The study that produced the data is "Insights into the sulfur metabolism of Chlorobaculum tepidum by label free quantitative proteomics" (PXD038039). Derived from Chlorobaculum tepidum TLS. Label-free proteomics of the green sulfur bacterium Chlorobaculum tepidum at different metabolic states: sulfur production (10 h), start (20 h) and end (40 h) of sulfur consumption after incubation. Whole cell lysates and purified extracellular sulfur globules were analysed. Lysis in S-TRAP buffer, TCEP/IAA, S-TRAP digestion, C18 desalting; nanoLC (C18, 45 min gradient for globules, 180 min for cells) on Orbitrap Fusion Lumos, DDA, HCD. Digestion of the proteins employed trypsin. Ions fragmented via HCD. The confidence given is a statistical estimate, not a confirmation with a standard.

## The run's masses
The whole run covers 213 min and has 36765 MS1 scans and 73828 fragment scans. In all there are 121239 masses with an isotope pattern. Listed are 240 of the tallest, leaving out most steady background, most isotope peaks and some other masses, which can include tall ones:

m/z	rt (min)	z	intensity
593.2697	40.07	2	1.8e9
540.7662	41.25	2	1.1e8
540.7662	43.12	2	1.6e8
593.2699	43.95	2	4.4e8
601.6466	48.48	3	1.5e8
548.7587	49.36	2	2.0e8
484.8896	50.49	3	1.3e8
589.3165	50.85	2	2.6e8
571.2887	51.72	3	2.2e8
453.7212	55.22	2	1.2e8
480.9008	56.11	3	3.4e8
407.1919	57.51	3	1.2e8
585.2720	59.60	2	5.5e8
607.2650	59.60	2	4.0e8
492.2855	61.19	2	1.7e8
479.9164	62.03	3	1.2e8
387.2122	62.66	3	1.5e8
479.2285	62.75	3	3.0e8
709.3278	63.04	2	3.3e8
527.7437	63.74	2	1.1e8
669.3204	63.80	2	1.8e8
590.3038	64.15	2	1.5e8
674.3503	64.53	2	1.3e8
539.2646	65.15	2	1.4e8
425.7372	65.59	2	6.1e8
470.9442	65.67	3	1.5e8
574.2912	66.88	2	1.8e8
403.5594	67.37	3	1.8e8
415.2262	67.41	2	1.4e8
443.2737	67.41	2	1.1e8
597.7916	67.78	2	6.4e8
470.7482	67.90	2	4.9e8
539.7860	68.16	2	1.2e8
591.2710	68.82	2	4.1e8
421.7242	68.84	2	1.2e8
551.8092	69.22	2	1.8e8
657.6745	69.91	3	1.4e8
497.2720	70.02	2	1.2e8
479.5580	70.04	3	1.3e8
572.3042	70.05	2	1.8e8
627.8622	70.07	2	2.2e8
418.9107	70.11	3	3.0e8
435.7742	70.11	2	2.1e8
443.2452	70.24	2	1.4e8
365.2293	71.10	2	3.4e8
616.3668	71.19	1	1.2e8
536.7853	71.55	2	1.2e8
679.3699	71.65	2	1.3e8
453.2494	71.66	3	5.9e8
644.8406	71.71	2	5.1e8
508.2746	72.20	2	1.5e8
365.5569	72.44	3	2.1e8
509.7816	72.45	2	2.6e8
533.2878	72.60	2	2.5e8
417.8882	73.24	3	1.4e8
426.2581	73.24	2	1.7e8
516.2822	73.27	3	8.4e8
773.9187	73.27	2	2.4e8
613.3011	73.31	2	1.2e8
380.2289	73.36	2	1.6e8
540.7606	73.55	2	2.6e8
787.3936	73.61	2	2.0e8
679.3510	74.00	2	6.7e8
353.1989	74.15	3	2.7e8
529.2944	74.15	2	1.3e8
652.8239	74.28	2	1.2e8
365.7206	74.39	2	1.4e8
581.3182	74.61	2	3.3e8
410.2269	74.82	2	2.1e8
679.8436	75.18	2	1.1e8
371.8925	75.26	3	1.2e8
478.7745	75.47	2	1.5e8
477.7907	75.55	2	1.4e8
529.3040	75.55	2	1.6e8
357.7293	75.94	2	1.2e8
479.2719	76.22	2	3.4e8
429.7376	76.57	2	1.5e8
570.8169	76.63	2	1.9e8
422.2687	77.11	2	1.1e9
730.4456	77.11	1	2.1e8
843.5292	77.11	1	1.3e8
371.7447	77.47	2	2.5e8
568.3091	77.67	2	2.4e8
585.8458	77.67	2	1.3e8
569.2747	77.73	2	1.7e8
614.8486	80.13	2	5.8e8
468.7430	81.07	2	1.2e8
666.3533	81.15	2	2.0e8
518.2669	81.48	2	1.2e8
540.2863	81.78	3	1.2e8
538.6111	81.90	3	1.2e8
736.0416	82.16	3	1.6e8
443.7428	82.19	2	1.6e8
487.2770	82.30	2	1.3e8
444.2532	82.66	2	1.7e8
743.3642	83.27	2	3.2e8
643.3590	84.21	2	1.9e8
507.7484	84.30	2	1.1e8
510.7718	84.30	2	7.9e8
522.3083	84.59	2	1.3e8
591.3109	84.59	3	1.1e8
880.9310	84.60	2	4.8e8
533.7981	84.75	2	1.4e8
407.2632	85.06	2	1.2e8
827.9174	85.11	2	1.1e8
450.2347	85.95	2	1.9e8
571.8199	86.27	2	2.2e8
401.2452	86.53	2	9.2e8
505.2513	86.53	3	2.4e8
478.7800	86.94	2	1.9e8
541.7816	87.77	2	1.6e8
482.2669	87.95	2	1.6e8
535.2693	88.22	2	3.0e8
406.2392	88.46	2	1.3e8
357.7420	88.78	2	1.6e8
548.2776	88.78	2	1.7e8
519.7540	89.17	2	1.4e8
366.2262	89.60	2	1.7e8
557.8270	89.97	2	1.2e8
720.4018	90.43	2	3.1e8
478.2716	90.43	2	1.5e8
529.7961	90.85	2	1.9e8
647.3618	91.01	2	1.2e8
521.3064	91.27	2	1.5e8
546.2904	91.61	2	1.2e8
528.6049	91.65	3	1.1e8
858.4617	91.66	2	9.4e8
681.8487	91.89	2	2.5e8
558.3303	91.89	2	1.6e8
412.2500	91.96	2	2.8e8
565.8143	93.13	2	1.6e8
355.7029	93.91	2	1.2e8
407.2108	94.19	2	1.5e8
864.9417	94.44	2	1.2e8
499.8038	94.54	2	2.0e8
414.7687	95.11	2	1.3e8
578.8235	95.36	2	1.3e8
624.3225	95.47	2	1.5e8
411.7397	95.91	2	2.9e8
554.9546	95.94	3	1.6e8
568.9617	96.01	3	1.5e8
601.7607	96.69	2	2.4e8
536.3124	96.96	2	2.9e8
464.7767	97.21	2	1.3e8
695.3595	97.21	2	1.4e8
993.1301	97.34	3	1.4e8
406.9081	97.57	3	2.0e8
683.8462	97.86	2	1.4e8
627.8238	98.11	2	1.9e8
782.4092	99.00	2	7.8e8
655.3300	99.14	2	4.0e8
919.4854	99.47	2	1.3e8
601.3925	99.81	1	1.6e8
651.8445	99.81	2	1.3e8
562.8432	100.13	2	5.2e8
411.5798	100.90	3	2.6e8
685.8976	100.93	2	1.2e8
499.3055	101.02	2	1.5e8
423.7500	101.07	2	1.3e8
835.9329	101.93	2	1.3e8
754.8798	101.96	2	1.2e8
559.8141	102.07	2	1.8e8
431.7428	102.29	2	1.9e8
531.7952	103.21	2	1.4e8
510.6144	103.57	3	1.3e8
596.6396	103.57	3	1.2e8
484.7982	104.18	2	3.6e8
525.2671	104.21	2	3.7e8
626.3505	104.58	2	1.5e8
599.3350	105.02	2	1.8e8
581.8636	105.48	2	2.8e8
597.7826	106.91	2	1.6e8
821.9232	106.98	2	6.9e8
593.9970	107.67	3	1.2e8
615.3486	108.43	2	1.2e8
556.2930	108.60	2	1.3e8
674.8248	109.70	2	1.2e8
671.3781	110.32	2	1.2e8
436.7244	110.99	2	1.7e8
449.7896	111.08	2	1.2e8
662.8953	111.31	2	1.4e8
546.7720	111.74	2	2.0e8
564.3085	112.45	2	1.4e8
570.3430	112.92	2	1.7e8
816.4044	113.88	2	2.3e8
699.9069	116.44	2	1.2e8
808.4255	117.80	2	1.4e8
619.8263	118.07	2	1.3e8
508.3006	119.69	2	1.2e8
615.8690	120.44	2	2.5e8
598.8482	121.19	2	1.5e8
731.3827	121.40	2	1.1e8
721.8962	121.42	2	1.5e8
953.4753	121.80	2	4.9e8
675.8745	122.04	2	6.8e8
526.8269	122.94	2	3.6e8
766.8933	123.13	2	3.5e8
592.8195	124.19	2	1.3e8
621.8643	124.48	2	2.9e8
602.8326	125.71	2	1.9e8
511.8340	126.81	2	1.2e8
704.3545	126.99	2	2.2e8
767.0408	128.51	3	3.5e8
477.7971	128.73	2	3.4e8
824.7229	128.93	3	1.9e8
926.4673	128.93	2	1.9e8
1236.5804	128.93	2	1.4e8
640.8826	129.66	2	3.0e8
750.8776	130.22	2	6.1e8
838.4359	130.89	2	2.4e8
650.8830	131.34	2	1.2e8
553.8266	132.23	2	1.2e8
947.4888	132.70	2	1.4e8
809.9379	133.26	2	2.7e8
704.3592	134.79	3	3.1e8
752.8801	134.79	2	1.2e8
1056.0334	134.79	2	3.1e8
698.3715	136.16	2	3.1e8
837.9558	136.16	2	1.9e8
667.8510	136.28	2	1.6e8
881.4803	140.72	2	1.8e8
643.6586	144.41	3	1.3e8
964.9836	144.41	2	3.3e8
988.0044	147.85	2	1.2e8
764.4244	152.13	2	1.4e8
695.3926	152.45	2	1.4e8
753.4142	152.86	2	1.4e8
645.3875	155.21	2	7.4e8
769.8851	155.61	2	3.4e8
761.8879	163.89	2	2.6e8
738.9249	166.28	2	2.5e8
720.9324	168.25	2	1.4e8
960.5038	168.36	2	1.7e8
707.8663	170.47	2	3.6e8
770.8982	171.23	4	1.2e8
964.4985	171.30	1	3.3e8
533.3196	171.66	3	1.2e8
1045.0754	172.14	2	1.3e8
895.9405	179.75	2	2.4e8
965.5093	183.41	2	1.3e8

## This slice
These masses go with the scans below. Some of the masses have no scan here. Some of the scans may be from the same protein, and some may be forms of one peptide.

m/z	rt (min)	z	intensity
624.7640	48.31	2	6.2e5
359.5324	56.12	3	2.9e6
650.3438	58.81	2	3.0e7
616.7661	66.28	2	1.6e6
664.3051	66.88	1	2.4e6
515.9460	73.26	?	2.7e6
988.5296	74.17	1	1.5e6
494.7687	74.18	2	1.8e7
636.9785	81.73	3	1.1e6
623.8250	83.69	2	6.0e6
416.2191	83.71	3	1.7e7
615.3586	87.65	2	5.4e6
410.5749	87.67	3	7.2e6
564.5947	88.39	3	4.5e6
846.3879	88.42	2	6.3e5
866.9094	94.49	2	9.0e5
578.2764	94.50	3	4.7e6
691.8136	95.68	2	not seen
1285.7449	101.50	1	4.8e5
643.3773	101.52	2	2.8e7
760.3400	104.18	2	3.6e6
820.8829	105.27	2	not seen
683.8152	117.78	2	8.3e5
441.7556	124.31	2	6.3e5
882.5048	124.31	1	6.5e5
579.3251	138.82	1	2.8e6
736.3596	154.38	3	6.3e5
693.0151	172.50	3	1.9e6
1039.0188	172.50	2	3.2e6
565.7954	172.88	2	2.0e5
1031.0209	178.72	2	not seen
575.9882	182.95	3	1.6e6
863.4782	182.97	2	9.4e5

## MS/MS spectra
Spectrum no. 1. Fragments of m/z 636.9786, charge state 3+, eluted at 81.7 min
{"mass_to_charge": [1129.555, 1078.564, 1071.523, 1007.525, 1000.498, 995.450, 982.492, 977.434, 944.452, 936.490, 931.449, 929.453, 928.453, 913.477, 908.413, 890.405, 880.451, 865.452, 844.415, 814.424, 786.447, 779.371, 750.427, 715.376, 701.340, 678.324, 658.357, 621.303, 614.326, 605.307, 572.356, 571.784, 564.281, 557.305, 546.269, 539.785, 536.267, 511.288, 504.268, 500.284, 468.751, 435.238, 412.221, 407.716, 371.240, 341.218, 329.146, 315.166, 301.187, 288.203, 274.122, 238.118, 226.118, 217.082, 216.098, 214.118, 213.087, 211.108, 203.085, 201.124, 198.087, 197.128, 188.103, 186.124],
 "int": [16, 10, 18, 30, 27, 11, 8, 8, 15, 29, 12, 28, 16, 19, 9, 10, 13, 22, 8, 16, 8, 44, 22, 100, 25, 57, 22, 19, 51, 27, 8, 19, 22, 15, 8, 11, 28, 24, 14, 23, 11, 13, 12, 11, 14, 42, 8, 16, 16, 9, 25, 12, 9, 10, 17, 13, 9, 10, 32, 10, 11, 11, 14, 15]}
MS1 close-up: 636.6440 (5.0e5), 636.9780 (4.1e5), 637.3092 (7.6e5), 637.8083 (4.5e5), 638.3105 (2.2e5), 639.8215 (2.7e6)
Best match: no confident match
A peptide near this m/z would explain some peaks: KGEPVFGPTSETGGEM[Oxidation]IR, 3+, precursor 636.64. Ions: b2 186.12, y2 288.20, b3 315.17, b4 412.22, y3 435.24, b5 511.29, y4 564.28, y5 621.30, b6 658.36, y6 678.32, b7 715.38, y7 779.37, y8 908.41, b9 913.48, y9 995.45, b11 1129.56

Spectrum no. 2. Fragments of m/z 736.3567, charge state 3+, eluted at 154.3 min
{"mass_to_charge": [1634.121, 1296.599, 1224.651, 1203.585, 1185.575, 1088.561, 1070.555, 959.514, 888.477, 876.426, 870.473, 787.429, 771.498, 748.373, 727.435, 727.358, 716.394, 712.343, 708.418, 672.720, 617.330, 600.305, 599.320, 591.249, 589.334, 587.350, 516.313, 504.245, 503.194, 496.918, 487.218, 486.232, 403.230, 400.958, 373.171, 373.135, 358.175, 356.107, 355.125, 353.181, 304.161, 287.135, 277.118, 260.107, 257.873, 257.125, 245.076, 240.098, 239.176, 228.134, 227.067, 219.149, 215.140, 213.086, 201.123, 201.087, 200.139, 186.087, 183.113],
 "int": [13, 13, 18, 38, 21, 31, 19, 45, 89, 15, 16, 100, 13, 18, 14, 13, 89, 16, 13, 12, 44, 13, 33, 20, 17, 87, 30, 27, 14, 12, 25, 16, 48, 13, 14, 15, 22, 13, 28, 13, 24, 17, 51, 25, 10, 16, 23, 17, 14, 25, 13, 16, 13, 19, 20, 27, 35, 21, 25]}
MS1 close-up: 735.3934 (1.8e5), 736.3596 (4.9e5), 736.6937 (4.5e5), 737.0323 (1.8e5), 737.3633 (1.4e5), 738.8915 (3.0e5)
Best match: QVFEIMQQDEATAEAIVER
Probability: 0.99
Protein: Aspartyl/glutamyl-tRNA(Asn/Gln) amidotransferase subunit B (gatB, Q8KAE8)
Peak identities:
m/z 304.16: y2
m/z 403.23: y3
m/z 516.31: y4
m/z 587.35: y5
m/z 716.39: y6
m/z 787.43: y7
m/z 888.48: y8
m/z 959.51: y9
m/z 1088.56: y10
m/z 1203.59: y11
m/z 228.13: b2
m/z 504.25: b4
m/z 617.33: b5
m/z 748.37: b6
m/z 876.43: b7
m/z 287.14: y2-NH3
m/z 870.47: y8-H2O
m/z 1070.56: y10-H2O
m/z 1185.58: y11-H2O
m/z 358.18: b3-NH3
m/z 486.23: b4-H2O
m/z 487.22: b4-NH3
m/z 599.32: b5-H2O
m/z 600.31: b5-NH3
m/z 200.14: a2
m/z 589.33: a5
m/z 201.09: int. EA
m/z 227.07: int. DE-H2O
m/z 245.08: int. DE
m/z 257.13: int. QQ
m/z 260.11: int. MQ
m/z 277.12: int. FE
m/z 355.13: int. QDE-H2O
m/z 373.14: int. QDE
m/z 373.17: int. EATA
m/z 503.19: int. MQQD

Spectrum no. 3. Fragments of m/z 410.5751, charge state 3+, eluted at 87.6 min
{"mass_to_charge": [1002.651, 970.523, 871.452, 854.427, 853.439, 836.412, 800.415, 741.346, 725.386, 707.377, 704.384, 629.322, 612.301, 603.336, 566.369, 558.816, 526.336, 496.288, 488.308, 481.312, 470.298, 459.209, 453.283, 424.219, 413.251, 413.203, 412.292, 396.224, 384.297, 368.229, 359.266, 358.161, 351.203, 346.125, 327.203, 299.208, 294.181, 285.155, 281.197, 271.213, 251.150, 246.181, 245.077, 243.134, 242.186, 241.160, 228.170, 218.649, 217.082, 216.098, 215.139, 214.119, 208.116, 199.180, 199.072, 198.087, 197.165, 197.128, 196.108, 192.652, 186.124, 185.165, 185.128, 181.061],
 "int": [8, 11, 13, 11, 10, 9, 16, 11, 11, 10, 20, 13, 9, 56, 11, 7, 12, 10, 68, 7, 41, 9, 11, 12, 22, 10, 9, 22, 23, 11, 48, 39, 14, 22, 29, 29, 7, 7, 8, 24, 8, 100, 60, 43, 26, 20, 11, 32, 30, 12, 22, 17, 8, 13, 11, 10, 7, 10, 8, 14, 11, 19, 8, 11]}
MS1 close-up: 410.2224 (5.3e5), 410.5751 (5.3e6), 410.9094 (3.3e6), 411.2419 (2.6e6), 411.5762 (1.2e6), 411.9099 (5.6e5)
Best match: LKGINTDELVK
Probability: 0.99
Protein: Outer membrane lipoprotein Blc (CT1096, Q8KDF4)
Peak identities:
m/z 246.18: y2
m/z 359.27: y3
m/z 488.31: y4
m/z 603.34: y5
m/z 704.38: y6
m/z 558.82: y10^2
m/z 242.19: b2
m/z 299.21: b3
m/z 412.29: b4
m/z 526.34: b5
m/z 871.45: b8
m/z 228.17: y2-H2O
m/z 470.30: y4-H2O
m/z 800.42: y7-H2O
m/z 970.52: y9-H2O
m/z 281.20: b3-H2O
m/z 725.39: b7-NH3
m/z 853.44: b8-H2O
m/z 854.43: b8-NH3
m/z 271.21: a3
m/z 384.30: a4
m/z 186.12: int. KG
m/z 198.09: int. NT-H2O
m/z 199.07: int. TD-H2O
m/z 215.14: int. EL-CO
m/z 216.10: int. NT
m/z 217.08: int. TD
m/z 243.13: int. EL
m/z 245.08: int. DE
m/z 285.16: int. GIN
m/z 346.13: int. TDE
m/z 358.16: int. DEL
m/z 413.25: int. KGIN
m/z 459.21: int. TDEL

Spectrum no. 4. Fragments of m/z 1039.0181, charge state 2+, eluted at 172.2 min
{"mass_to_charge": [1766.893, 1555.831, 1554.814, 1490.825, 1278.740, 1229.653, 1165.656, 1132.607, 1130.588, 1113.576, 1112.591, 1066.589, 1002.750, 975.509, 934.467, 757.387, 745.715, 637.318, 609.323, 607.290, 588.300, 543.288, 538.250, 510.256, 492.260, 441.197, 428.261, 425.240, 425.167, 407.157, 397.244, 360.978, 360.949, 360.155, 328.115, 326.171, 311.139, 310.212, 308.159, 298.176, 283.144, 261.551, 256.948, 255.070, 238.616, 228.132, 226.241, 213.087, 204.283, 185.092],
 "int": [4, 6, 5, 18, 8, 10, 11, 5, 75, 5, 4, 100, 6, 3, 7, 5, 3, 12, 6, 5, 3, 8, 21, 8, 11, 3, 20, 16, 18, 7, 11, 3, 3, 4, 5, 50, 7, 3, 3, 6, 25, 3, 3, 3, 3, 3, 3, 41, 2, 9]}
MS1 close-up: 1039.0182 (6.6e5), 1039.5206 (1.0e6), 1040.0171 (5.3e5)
Best match: YFPDPDLVPVLVDDGM[Oxidation]IR
Probability: 0.90
Protein: Aspartyl/glutamyl-tRNA(Asn/Gln) amidotransferase subunit B (gatB, Q8KAE8)
Peak identities:
m/z 492.26: y4
m/z 607.29: y5
m/z 934.47: y8
m/z 1130.59: y10
m/z 1229.65: y11
m/z 1554.81: y14
m/z 1766.89: y16
m/z 311.14: b2
m/z 428.26: y4-CH4SO
m/z 543.29: y5-CH4SO
m/z 757.39: y7-CH4SO
m/z 1066.59: y10-CH4SO
m/z 1165.66: y11-CH4SO
m/z 1278.74: y12-CH4SO
m/z 1490.83: y14-CH4SO
m/z 283.14: a2
m/z 310.21: int. LVP
m/z 326.17: int. PDL
m/z 328.12: int. DPD
m/z 360.16: int. FPD
m/z 425.17: int. PDPD
m/z 425.24: int. PDLV
m/z 441.20: int. DPDL
m/z 538.25: int. PDPDL
m/z 637.32: int. PDPDLV
m/z 1555.83: y14 M+1

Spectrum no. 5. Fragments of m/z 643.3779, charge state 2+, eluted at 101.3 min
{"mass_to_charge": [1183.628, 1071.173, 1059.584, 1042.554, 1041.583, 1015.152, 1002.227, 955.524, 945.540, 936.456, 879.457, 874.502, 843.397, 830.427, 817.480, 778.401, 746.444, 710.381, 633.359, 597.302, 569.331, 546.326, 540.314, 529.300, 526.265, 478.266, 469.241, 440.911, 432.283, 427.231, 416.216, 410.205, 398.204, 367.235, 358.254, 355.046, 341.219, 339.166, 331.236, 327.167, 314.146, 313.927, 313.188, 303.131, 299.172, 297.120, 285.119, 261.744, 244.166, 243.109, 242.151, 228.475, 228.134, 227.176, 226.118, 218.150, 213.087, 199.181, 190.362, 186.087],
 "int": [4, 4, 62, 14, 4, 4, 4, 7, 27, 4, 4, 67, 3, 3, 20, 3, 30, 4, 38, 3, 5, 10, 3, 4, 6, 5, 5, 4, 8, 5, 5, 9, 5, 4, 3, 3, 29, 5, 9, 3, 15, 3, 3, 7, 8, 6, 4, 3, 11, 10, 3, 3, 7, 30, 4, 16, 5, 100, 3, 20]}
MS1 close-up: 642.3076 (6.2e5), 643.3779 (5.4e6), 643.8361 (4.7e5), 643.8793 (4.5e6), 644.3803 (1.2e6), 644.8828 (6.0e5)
Best match: LINAGAISNTIAK
Probability: 0.99
Protein: Aspartyl/glutamyl-tRNA(Asn/Gln) amidotransferase subunit B (gatB, Q8KAE8)
Peak identities:
m/z 218.15: y2
m/z 331.24: y3
m/z 432.28: y4
m/z 546.33: y5
m/z 633.36: y6
m/z 746.44: y7
m/z 817.48: y8
m/z 874.50: y9
m/z 945.54: y10
m/z 1059.58: y11
m/z 227.18: b2
m/z 341.22: b3
m/z 540.31: b6
m/z 955.52: b10
m/z 529.30: y5-NH3
m/z 1042.55: y11-NH3
m/z 199.18: a2
m/z 186.09: int. NA
m/z 228.13: int. IN
m/z 242.15: int. GAI
m/z 243.11: int. NAG
m/z 285.12: int. SNT-H2O
m/z 299.17: int. INA
m/z 303.13: int. SNT
m/z 313.19: int. AGAI
m/z 314.15: int. NAGA
m/z 416.22: int. ISNT

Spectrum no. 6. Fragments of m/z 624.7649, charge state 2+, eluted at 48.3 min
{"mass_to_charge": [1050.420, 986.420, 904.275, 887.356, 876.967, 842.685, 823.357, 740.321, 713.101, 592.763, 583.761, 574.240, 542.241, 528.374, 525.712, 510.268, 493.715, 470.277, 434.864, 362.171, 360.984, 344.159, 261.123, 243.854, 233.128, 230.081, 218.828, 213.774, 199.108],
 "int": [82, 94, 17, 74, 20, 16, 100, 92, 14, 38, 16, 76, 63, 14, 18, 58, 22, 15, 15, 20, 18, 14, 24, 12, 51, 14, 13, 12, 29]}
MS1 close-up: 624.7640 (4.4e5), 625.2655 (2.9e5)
Best match: TPYM[Oxidation]DDATYR
Probability: 0.99
Protein: Outer membrane lipoprotein Blc (CT1096, Q8KDF4)
Peak identities:
m/z 510.27: y4
m/z 740.32: y6
m/z 887.36: y7
m/z 1050.42: y8
m/z 525.71: y8^2
m/z 574.24: y9^2
m/z 199.11: b2
m/z 362.17: b3
m/z 823.36: y7-CH4SO
m/z 986.42: y8-CH4SO
m/z 493.72: y8-CH4SO^2
m/z 542.24: y9-CH4SO^2
m/z 344.16: b3-H2O
m/z 592.76: precursor-CH4SO^2
m/z 233.13: int. PY-CO
m/z 261.12: int. PY

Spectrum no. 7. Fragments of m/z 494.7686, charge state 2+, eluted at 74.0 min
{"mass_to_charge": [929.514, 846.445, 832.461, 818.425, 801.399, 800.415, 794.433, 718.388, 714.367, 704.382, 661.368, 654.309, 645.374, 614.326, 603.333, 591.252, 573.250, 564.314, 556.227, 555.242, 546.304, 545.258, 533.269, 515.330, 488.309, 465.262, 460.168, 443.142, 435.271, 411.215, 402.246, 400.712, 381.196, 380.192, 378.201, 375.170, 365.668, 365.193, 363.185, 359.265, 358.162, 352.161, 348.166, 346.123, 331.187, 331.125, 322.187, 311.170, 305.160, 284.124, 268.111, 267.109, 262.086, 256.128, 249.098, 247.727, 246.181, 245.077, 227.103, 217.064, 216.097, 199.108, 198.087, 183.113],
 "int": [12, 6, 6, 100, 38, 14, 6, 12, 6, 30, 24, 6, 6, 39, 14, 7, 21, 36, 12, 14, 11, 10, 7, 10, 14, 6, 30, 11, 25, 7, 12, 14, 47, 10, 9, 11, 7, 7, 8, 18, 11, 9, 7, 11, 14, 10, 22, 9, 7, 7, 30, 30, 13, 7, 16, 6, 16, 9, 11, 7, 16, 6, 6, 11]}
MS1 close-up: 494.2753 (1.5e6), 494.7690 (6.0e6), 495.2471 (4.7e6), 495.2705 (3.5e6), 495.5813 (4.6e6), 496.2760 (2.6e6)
Compared with scan 3, this peptide measures about 241.18 Da lighter. The peaks in common include that scan's y2, y3, y4, y5 and y6.
Best match: GINTDELVK
Probability: 0.99
Protein: Outer membrane lipoprotein Blc (CT1096, Q8KDF4)
Peak identities:
m/z 246.18: y2
m/z 359.27: y3
m/z 488.31: y4
m/z 603.33: y5
m/z 704.38: y6
m/z 818.43: y7
m/z 800.42: y7-H2O
m/z 801.40: y7-NH3
m/z 400.71: y7-H2O^2
m/z 331.13: int. NTD
m/z 346.12: int. TDE
m/z 358.16: int. DEL
m/z 460.17: int. NTDE
Probable co-eluting peptide: QVHQDGTGPEIFR, 3+, precursor 495.25. Ions: y2 322.19, b3 365.19, y3 435.27, y4 564.31, y5 661.37, y6 718.39

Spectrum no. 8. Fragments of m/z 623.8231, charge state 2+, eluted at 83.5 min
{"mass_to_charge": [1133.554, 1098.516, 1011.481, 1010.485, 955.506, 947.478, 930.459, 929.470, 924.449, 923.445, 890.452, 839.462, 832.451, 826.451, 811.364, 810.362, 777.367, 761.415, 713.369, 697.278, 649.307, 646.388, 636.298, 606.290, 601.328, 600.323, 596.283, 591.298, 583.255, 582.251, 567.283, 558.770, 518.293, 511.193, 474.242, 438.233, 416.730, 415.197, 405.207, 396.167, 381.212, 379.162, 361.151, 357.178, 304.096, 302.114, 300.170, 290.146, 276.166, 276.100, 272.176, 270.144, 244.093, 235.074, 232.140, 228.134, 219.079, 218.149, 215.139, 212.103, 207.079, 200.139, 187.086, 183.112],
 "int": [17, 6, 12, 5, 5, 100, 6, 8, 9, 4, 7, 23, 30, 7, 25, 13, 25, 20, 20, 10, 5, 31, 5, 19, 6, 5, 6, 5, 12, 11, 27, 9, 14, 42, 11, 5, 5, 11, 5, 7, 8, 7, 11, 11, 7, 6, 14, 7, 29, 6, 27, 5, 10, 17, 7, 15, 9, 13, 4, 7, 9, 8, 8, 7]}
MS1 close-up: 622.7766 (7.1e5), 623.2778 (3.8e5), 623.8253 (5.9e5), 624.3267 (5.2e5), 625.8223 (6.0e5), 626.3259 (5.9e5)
Best match: LWDADKLETR
Probability: 0.99
Protein: Aspartyl/glutamyl-tRNA(Asn/Gln) amidotransferase subunit B (gatB, Q8KAE8)
Peak identities:
m/z 276.17: y2
m/z 405.21: y3
m/z 518.29: y4
m/z 646.39: y5
m/z 761.42: y6
m/z 381.21: y6^2
m/z 832.45: y7
m/z 416.73: y7^2
m/z 947.48: y8
m/z 474.24: y8^2
m/z 1133.55: y9
m/z 567.28: y9^2
m/z 300.17: b2
m/z 415.20: b3
m/z 929.47: y8-H2O
m/z 930.46: y8-NH3
m/z 558.77: y9-NH3^2
m/z 583.26: b5-H2O
m/z 272.18: a2
m/z 302.11: int. WD
Probable co-eluting peptide: M[Oxidation]SSILDYEDR, 2+, precursor 622.78. Ions: b2 235.07, y2 290.15, y4 582.25, y5 697.28, y6 810.36, y7 923.45, y8 1010.49

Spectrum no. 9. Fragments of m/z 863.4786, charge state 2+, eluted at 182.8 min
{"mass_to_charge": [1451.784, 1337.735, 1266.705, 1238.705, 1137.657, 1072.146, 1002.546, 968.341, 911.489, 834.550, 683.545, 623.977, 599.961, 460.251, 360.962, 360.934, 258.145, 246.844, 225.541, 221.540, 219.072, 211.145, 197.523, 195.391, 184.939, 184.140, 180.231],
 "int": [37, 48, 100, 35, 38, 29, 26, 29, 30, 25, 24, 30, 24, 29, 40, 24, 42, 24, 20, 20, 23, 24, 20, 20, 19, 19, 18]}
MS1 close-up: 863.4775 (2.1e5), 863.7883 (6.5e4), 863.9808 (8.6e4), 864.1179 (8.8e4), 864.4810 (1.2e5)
Best match: GAIEAAIREILEANQK
Probability: 0.90
Protein: Aspartyl/glutamyl-tRNA(Asn/Gln) amidotransferase subunit B (gatB, Q8KAE8)
Peak identities:
m/z 460.25: y4
m/z 911.49: b9
m/z 1137.66: b11
m/z 1266.71: b12
m/z 1337.74: b13
m/z 1451.78: b14
m/z 258.15: y2-NH3
m/z 1238.71: a12

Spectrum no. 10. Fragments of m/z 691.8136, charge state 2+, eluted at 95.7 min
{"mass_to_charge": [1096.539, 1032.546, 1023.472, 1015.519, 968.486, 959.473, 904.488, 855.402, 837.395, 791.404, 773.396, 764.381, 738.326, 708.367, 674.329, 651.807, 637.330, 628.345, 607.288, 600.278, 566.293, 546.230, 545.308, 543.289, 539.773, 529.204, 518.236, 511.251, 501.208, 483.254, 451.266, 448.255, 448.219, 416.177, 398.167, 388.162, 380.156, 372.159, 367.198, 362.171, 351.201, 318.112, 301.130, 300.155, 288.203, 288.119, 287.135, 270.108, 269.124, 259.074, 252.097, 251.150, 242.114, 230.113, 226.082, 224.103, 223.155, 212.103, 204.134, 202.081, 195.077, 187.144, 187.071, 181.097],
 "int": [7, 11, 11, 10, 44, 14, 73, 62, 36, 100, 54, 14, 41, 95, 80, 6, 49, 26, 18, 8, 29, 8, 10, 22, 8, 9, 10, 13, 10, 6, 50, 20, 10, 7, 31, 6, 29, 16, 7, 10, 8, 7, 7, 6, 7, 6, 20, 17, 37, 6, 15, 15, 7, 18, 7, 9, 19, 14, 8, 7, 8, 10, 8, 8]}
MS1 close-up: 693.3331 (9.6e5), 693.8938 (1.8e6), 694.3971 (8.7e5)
Best match: ASSNWVMGEVM[Oxidation]R
Probability: 0.90
Protein: Aspartyl/glutamyl-tRNA(Asn/Gln) amidotransferase subunit B (gatB, Q8KAE8)
Peak identities:
m/z 607.29: y5
m/z 738.33: y6
m/z 837.40: y7
m/z 1023.47: y8
m/z 546.23: b5
m/z 543.29: y5-CH4SO
m/z 674.33: y6-CH4SO
m/z 773.40: y7-CH4SO
m/z 959.47: y8-CH4SO
m/z 529.20: b5-NH3
m/z 518.24: a5
Probable co-eluting peptide: EGTQLM[Oxidation]AADYLR, 2+, precursor 692.33. Ions: b2 187.07, b3 288.12, y2 288.20, b4 416.18, y3 451.27, y4 566.29, y5 637.33, y6 708.37, y7 855.40, y8 968.49, y9 1096.54

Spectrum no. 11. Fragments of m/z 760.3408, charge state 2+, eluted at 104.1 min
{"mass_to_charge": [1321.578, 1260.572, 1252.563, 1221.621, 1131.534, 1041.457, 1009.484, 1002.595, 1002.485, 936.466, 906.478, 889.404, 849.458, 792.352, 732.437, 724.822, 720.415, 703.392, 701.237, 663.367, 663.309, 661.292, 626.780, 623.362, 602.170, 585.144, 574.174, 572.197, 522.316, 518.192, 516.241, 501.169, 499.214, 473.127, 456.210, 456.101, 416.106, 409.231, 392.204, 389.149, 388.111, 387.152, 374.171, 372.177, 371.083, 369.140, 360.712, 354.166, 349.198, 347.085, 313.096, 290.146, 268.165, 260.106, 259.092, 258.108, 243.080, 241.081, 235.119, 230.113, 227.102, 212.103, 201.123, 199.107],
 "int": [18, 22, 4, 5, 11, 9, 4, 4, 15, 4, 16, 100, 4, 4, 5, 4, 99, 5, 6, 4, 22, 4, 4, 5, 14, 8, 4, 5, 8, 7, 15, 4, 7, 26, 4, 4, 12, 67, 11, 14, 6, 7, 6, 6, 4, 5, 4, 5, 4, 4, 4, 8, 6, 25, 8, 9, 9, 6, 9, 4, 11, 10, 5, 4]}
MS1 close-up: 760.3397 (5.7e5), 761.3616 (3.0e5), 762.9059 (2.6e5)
Best match: MQEELPEFPEDR
Probability: 0.99
Protein: Aspartyl/glutamyl-tRNA(Asn/Gln) amidotransferase subunit B (gatB, Q8KAE8)
Peak identities:
m/z 290.15: y2
m/z 516.24: y4
m/z 663.31: y5
m/z 792.35: y6
m/z 889.40: y7
m/z 1002.49: y8
m/z 1131.53: y9
m/z 1260.57: y10
m/z 260.11: b2
m/z 389.15: b3
m/z 518.19: b4
m/z 499.21: y4-NH3
m/z 243.08: b2-NH3
m/z 501.17: b4-NH3
m/z 354.17: int. EEL-H2O
m/z 369.14: int. QEE-H2O
m/z 372.18: int. EEL
m/z 374.17: int. PEF
m/z 387.15: int. QEE

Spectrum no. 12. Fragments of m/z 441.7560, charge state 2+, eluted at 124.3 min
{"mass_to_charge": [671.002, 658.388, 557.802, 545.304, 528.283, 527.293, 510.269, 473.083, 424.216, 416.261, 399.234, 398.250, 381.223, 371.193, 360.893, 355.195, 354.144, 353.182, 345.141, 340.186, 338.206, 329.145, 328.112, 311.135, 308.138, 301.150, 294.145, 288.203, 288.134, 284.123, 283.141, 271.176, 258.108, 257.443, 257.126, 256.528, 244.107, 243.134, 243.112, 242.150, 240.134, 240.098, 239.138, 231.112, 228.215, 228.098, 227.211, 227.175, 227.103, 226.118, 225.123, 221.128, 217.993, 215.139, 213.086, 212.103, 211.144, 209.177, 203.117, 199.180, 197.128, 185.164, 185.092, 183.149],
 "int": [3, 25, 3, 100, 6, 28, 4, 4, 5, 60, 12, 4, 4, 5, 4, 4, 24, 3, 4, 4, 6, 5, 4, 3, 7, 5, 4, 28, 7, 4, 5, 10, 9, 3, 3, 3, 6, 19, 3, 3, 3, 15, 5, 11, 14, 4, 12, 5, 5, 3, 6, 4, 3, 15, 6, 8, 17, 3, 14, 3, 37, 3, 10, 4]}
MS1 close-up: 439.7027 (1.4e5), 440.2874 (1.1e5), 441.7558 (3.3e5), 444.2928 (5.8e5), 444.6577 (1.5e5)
Best match: [Gln->pyro-Glu]-QLLEQLR
Probability: 0.98
Protein: Outer membrane lipoprotein Blc (CT1096, Q8KDF4)
Peak identities:
m/z 288.20: y2
m/z 416.26: y3
m/z 545.30: y4
m/z 658.39: y5
m/z 225.12: b2
m/z 338.21: b3
m/z 271.18: y2-NH3
m/z 398.25: y3-H2O
m/z 399.23: y3-NH3
m/z 527.29: y4-H2O
m/z 528.28: y4-NH3
m/z 197.13: a2
m/z 199.18: int. LL-CO
m/z 215.14: int. LE-CO
m/z 227.18: int. LL
m/z 240.10: int. EQ-H2O
m/z 242.15: int. QL
m/z 243.13: int. LE
m/z 258.11: int. EQ
m/z 353.18: int. LEQ-H2O
m/z 371.19: int. LEQ

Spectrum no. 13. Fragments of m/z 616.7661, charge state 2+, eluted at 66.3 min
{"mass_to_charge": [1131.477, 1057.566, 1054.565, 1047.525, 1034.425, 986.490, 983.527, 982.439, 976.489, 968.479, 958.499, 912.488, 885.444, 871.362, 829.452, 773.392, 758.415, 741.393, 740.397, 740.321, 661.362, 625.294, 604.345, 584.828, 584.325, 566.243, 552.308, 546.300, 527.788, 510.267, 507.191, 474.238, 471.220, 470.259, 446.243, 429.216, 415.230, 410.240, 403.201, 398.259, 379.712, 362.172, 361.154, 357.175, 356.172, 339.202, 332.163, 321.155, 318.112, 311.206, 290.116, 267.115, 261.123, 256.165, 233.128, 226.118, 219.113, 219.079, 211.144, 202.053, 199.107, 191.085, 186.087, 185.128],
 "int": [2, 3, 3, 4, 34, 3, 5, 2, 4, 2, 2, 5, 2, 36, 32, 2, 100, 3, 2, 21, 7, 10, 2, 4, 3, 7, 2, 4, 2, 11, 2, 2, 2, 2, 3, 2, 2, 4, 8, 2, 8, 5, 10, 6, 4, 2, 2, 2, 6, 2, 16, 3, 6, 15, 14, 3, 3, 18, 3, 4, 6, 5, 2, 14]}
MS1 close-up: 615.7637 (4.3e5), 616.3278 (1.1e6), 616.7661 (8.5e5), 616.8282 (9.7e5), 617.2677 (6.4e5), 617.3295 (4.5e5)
Against scan 6, the neutral mass is about 16.00 Da lighter. Recurring here: scan 6's b2, b3, y4 and y6. Moved by the same mass, divided by the ion's charge: scan 6's y7 to 871.36, y8 to 1034.43, y9^2 to 566.24.
Best match: TPYMDDATYR
Probability: 0.99
Protein: Outer membrane lipoprotein Blc (CT1096, Q8KDF4)
Peak identities:
m/z 510.27: y4
m/z 625.29: y5
m/z 740.32: y6
m/z 871.36: y7
m/z 1034.43: y8
m/z 1131.48: y9
m/z 566.24: y9^2
m/z 199.11: b2
m/z 362.17: b3
m/z 321.16: y2-NH3
m/z 507.19: int. PYMD
Probable co-eluting peptide: IAAM[Oxidation]APGSSAAIR, 2+, precursor 616.33. Ions: b2 185.13, b3 256.17, b4 403.20, b5 474.24, y6 604.35, y7 661.36, y8 758.42, y9 829.45, y10 976.49, y11 1047.53

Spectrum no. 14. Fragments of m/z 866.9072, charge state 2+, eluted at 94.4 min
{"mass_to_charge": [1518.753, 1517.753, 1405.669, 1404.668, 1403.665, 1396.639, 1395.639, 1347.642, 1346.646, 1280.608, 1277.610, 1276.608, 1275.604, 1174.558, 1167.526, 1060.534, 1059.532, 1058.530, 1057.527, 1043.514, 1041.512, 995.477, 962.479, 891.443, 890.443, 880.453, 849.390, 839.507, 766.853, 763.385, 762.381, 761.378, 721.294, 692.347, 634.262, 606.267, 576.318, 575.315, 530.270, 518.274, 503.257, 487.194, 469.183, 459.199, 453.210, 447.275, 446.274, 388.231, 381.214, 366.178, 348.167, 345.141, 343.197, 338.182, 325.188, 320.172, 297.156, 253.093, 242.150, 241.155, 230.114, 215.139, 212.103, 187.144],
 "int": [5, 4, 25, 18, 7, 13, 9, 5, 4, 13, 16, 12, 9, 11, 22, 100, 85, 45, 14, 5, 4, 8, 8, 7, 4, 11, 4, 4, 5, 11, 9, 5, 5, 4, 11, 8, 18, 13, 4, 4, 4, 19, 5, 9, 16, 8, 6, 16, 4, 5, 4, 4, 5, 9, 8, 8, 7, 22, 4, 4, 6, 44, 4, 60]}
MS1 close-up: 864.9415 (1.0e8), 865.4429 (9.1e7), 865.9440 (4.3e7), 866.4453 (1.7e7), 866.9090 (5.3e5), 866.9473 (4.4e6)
Best match: SIHDIGDDTYIDVNR
Probability: 0.99
Protein: Aspartyl/glutamyl-tRNA(Asn/Gln) amidotransferase subunit B (gatB, Q8KAE8)
Peak identities:
m/z 388.23: y3
m/z 503.26: y4
m/z 880.45: y7
m/z 995.48: y8
m/z 1167.53: y10
m/z 1280.61: y11
m/z 1395.64: y12
m/z 766.85: y13^2
m/z 338.18: b3
m/z 453.21: b4
m/z 762.38: y6-NH3
m/z 320.17: b3-H2O
m/z 1396.64: y12 M+1

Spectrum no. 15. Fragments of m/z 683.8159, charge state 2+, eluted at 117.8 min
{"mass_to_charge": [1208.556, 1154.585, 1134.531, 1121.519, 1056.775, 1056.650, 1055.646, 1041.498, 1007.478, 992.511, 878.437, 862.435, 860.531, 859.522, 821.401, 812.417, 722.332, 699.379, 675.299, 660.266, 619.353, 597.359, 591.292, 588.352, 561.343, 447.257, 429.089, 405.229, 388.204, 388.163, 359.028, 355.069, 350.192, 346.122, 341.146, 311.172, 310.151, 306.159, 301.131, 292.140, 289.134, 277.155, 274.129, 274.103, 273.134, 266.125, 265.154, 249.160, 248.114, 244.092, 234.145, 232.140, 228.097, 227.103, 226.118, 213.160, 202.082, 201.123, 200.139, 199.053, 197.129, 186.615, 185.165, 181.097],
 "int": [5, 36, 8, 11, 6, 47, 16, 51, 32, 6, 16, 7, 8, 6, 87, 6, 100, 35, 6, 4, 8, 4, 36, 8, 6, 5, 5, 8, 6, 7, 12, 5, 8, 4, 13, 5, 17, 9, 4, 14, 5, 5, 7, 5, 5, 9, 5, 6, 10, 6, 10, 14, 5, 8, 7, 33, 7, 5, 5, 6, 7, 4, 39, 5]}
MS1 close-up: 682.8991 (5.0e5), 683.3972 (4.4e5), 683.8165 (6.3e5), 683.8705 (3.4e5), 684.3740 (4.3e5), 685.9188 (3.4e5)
Relative to scan 10, this peptide measures about 16.00 Da lighter. Shifted by that mass: that scan's y5 to 591.29, y6 to 722.33, y7 to 821.40, y8 to 1007.48.
Best match: ASSNWVMGEVMR
Probability: 0.99
Protein: Aspartyl/glutamyl-tRNA(Asn/Gln) amidotransferase subunit B (gatB, Q8KAE8)
Peak identities:
m/z 306.16: y2
m/z 405.23: y3
m/z 591.29: y5
m/z 722.33: y6
m/z 821.40: y7
m/z 1007.48: y8
m/z 1121.52: y9
m/z 1208.56: y10
m/z 289.13: y2-NH3
m/z 388.20: y3-NH3
m/z 228.10: b3-H2O
m/z 675.30: precursor-NH3^2
m/z 388.16: int. SNW

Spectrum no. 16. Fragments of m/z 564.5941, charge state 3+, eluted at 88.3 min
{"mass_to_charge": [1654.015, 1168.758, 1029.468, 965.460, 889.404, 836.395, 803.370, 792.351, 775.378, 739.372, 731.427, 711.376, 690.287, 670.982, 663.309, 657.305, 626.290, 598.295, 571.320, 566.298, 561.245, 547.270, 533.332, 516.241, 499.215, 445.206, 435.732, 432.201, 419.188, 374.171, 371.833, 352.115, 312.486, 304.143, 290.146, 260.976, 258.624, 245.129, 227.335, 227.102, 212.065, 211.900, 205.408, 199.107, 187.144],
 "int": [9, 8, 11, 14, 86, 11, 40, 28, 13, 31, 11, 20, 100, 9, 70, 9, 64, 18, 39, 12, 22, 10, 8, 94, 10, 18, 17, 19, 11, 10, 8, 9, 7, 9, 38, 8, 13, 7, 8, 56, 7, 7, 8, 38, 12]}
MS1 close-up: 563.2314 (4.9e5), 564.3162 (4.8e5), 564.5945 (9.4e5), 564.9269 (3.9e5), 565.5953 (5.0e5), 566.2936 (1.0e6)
Compared with scan 11, this peptide measures about 172.09 Da heavier. Recurring here: that scan's y2, y4, y5, y6 and y7. Shifted by that mass: scan 11's b2 to 432.20 (b3 here), b3 to 561.25 (b4 here), b4 to 690.29 (b5 here).
Best match: RM[Oxidation]QEELPEFPEDR
Probability: 0.99
Protein: Aspartyl/glutamyl-tRNA(Asn/Gln) amidotransferase subunit B (gatB, Q8KAE8)
Peak identities:
m/z 290.15: y2
m/z 419.19: y3
m/z 516.24: y4
m/z 258.62: y4^2
m/z 663.31: y5
m/z 792.35: y6
m/z 889.40: y7
m/z 445.21: y7^2
m/z 304.14: b2
m/z 432.20: b3
m/z 561.25: b4
m/z 690.29: b5
m/z 803.37: b6
m/z 1029.47: b8
m/z 499.22: y4-NH3
m/z 626.29: b5-CH4SO
m/z 739.37: b6-CH4SO
m/z 775.38: a6
m/z 199.11: int. PE-CO
m/z 227.10: int. PE
m/z 245.13: int. FP
m/z 374.17: int. PEF

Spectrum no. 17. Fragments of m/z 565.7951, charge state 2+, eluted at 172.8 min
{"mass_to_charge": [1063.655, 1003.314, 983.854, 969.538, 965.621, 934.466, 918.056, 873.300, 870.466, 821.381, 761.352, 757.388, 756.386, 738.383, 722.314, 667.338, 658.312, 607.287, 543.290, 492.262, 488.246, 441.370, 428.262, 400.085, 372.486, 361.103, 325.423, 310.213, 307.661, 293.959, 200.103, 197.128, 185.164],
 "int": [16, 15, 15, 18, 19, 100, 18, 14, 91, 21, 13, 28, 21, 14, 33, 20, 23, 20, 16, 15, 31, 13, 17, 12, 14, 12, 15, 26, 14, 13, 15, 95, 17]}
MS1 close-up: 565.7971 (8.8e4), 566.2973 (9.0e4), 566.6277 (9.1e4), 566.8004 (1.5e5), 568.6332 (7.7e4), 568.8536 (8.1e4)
Relative to scan 4, this peptide measures about 946.45 Da lighter. Recurring here: that scan's y4, y5 and y8.
Best match: PVLVDDGM[Oxidation]IR
Probability: 0.99
Protein: Aspartyl/glutamyl-tRNA(Asn/Gln) amidotransferase subunit B (gatB, Q8KAE8)
Peak identities:
m/z 492.26: y4
m/z 607.29: y5
m/z 722.31: y6
m/z 821.38: y7
m/z 934.47: y8
m/z 197.13: b2
m/z 310.21: b3
m/z 428.26: y4-CH4SO
m/z 543.29: y5-CH4SO
m/z 658.31: y6-CH4SO
m/z 757.39: y7-CH4SO
m/z 870.47: y8-CH4SO
m/z 969.54: y9-CH4SO

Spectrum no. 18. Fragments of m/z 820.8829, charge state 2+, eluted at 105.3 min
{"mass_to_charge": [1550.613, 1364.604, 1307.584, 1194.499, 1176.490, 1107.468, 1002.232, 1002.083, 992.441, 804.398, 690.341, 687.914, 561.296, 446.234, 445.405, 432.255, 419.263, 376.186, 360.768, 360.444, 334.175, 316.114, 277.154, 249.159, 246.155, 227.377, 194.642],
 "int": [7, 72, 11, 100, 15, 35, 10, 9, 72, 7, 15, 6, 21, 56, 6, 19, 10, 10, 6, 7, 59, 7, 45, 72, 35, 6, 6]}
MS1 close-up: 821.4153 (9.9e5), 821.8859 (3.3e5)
Best match: YLGISDGNMEEGSLR
Probability: 0.99
Protein: Aspartyl/glutamyl-tRNA(Asn/Gln) amidotransferase subunit B (gatB, Q8KAE8)
Peak identities:
m/z 432.26: y4
m/z 561.30: y5
m/z 690.34: y6
m/z 992.44: y9
m/z 1107.47: y10
m/z 1194.50: y11
m/z 1307.58: y12
m/z 1364.60: y13
m/z 277.15: b2
m/z 334.18: b3
m/z 1176.49: y11-H2O
m/z 249.16: a2
m/z 316.11: int. EEG

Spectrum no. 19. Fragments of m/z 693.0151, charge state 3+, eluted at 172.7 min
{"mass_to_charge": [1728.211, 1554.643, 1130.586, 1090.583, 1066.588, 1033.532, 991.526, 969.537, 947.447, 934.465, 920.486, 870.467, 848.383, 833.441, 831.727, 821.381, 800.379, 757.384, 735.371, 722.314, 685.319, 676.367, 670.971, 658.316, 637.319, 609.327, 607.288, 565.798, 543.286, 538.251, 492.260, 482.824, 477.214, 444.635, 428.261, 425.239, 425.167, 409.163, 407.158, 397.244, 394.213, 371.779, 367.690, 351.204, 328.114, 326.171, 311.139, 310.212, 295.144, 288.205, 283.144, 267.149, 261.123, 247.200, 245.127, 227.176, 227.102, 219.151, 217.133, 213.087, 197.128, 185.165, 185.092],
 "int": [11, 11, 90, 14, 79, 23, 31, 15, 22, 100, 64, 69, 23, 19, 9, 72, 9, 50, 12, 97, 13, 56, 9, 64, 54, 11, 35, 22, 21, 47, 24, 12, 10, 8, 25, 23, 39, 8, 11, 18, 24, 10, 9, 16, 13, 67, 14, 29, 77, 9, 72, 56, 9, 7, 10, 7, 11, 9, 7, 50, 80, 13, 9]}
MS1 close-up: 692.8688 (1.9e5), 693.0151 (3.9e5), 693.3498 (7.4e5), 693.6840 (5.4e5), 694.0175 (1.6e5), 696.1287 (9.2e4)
Same neutral mass as scan 4, in a different charge state. Shared peaks include scan 4's b2, y4, y5, y8 and y10.
Best match: YFPDPDLVPVLVDDGM[Oxidation]IR
Probability: 0.99
Protein: Aspartyl/glutamyl-tRNA(Asn/Gln) amidotransferase subunit B (gatB, Q8KAE8)
Peak identities:
m/z 288.21: y2
m/z 492.26: y4
m/z 607.29: y5
m/z 722.31: y6
m/z 821.38: y7
m/z 934.47: y8
m/z 1033.53: y9
m/z 1130.59: y10
m/z 565.80: y10^2
m/z 311.14: b2
m/z 848.38: b7
m/z 947.45: b8
m/z 428.26: y4-CH4SO
m/z 543.29: y5-CH4SO
m/z 295.14: y5-H2O^2
m/z 658.32: y6-CH4SO
m/z 757.38: y7-CH4SO
m/z 870.47: y8-CH4SO
m/z 969.54: y9-CH4SO
m/z 1066.59: y10-CH4SO
m/z 283.14: a2
m/z 310.21: int. LVP
m/z 326.17: int. PDL
m/z 328.11: int. DPD
m/z 425.17: int. PDPD
m/z 425.24: int. PDLV
m/z 538.25: int. PDPDL
m/z 637.32: int. PDPDLV

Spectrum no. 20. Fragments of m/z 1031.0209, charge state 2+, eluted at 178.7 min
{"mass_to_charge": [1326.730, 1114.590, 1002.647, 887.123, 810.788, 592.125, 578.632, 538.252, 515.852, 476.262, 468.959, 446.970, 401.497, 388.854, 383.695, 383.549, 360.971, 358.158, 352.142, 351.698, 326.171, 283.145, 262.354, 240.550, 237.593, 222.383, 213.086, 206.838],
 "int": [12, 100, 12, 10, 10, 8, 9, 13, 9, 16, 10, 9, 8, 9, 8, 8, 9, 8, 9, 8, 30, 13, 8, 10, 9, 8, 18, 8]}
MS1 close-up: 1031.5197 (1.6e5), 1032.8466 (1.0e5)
Best match: YFPDPDLVPVLVDDGMIR
Probability: 0.60
Alternatives: another sequence or form 0.40
Protein: Aspartyl/glutamyl-tRNA(Asn/Gln) amidotransferase subunit B (gatB, Q8KAE8), if the peptide is right
Peak identities:
m/z 476.26: y4
m/z 1114.59: y10
m/z 1326.73: y12
m/z 283.15: a2
m/z 326.17: int. PDL
m/z 538.25: int. PDPDL

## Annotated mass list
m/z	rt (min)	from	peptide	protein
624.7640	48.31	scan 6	TPYM[Oxidation]DDATYR	Outer membrane lipoprotein Blc (Q8KDF4)
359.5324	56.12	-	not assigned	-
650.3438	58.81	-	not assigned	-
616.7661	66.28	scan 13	TPYMDDATYR	Outer membrane lipoprotein Blc (Q8KDF4)
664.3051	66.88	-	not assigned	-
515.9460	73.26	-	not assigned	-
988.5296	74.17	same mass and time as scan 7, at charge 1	GINTDELVK	Outer membrane lipoprotein Blc (Q8KDF4)
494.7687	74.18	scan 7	GINTDELVK	Outer membrane lipoprotein Blc (Q8KDF4)
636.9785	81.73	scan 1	not assigned	-
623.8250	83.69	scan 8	LWDADKLETR	gatB
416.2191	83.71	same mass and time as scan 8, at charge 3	LWDADKLETR	gatB
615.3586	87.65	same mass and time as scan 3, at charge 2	LKGINTDELVK	Outer membrane lipoprotein Blc (Q8KDF4)
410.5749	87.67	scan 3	LKGINTDELVK	Outer membrane lipoprotein Blc (Q8KDF4)
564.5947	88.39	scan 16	RM[Oxidation]QEELPEFPEDR	gatB
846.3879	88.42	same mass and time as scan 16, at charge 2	RM[Oxidation]QEELPEFPEDR	gatB
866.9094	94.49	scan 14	SIHDIGDDTYIDVNR	gatB
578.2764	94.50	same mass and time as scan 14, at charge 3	SIHDIGDDTYIDVNR	gatB
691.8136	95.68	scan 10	ASSNWVMGEVM[Oxidation]R	gatB
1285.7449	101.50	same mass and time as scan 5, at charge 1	LINAGAISNTIAK	gatB
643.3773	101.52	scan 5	LINAGAISNTIAK	gatB
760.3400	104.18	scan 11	MQEELPEFPEDR	gatB
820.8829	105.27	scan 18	YLGISDGNMEEGSLR	gatB
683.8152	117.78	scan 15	ASSNWVMGEVMR	gatB
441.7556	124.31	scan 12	[Gln->pyro-Glu]-QLLEQLR	Outer membrane lipoprotein Blc (Q8KDF4)
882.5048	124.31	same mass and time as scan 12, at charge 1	[Gln->pyro-Glu]-QLLEQLR	Outer membrane lipoprotein Blc (Q8KDF4)
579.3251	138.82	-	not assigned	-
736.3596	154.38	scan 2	QVFEIMQQDEATAEAIVER	gatB
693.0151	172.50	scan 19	YFPDPDLVPVLVDDGM[Oxidation]IR	gatB
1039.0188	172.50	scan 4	YFPDPDLVPVLVDDGM[Oxidation]IR	gatB
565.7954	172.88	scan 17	PVLVDDGM[Oxidation]IR	gatB
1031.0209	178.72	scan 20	YFPDPDLVPVLVDDGMIR (uncertain)	gatB, if the peptide is right
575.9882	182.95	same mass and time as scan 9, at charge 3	GAIEAAIREILEANQK	gatB
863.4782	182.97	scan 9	GAIEAAIREILEANQK	gatB

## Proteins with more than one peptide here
- Scans 2, 4, 5, 8, 9, 10, 11, 14, 15, 16, 17, 18 and 19: 11 peptides of Aspartyl/glutamyl-tRNA(Asn/Gln) amidotransferase subunit B (gatB, Q8KAE8). These scans cover residues 130-144, 177-191, 248-257, 270-300, 340-351, 376-407 and 417-432 of its 475 residues. Scan 20 may belong here too.
- Scans 3, 6, 7, 12 and 13: 4 peptides of Outer membrane lipoprotein Blc (CT1096, Q8KDF4). These scans cover residues 130-157 of its 161 residues.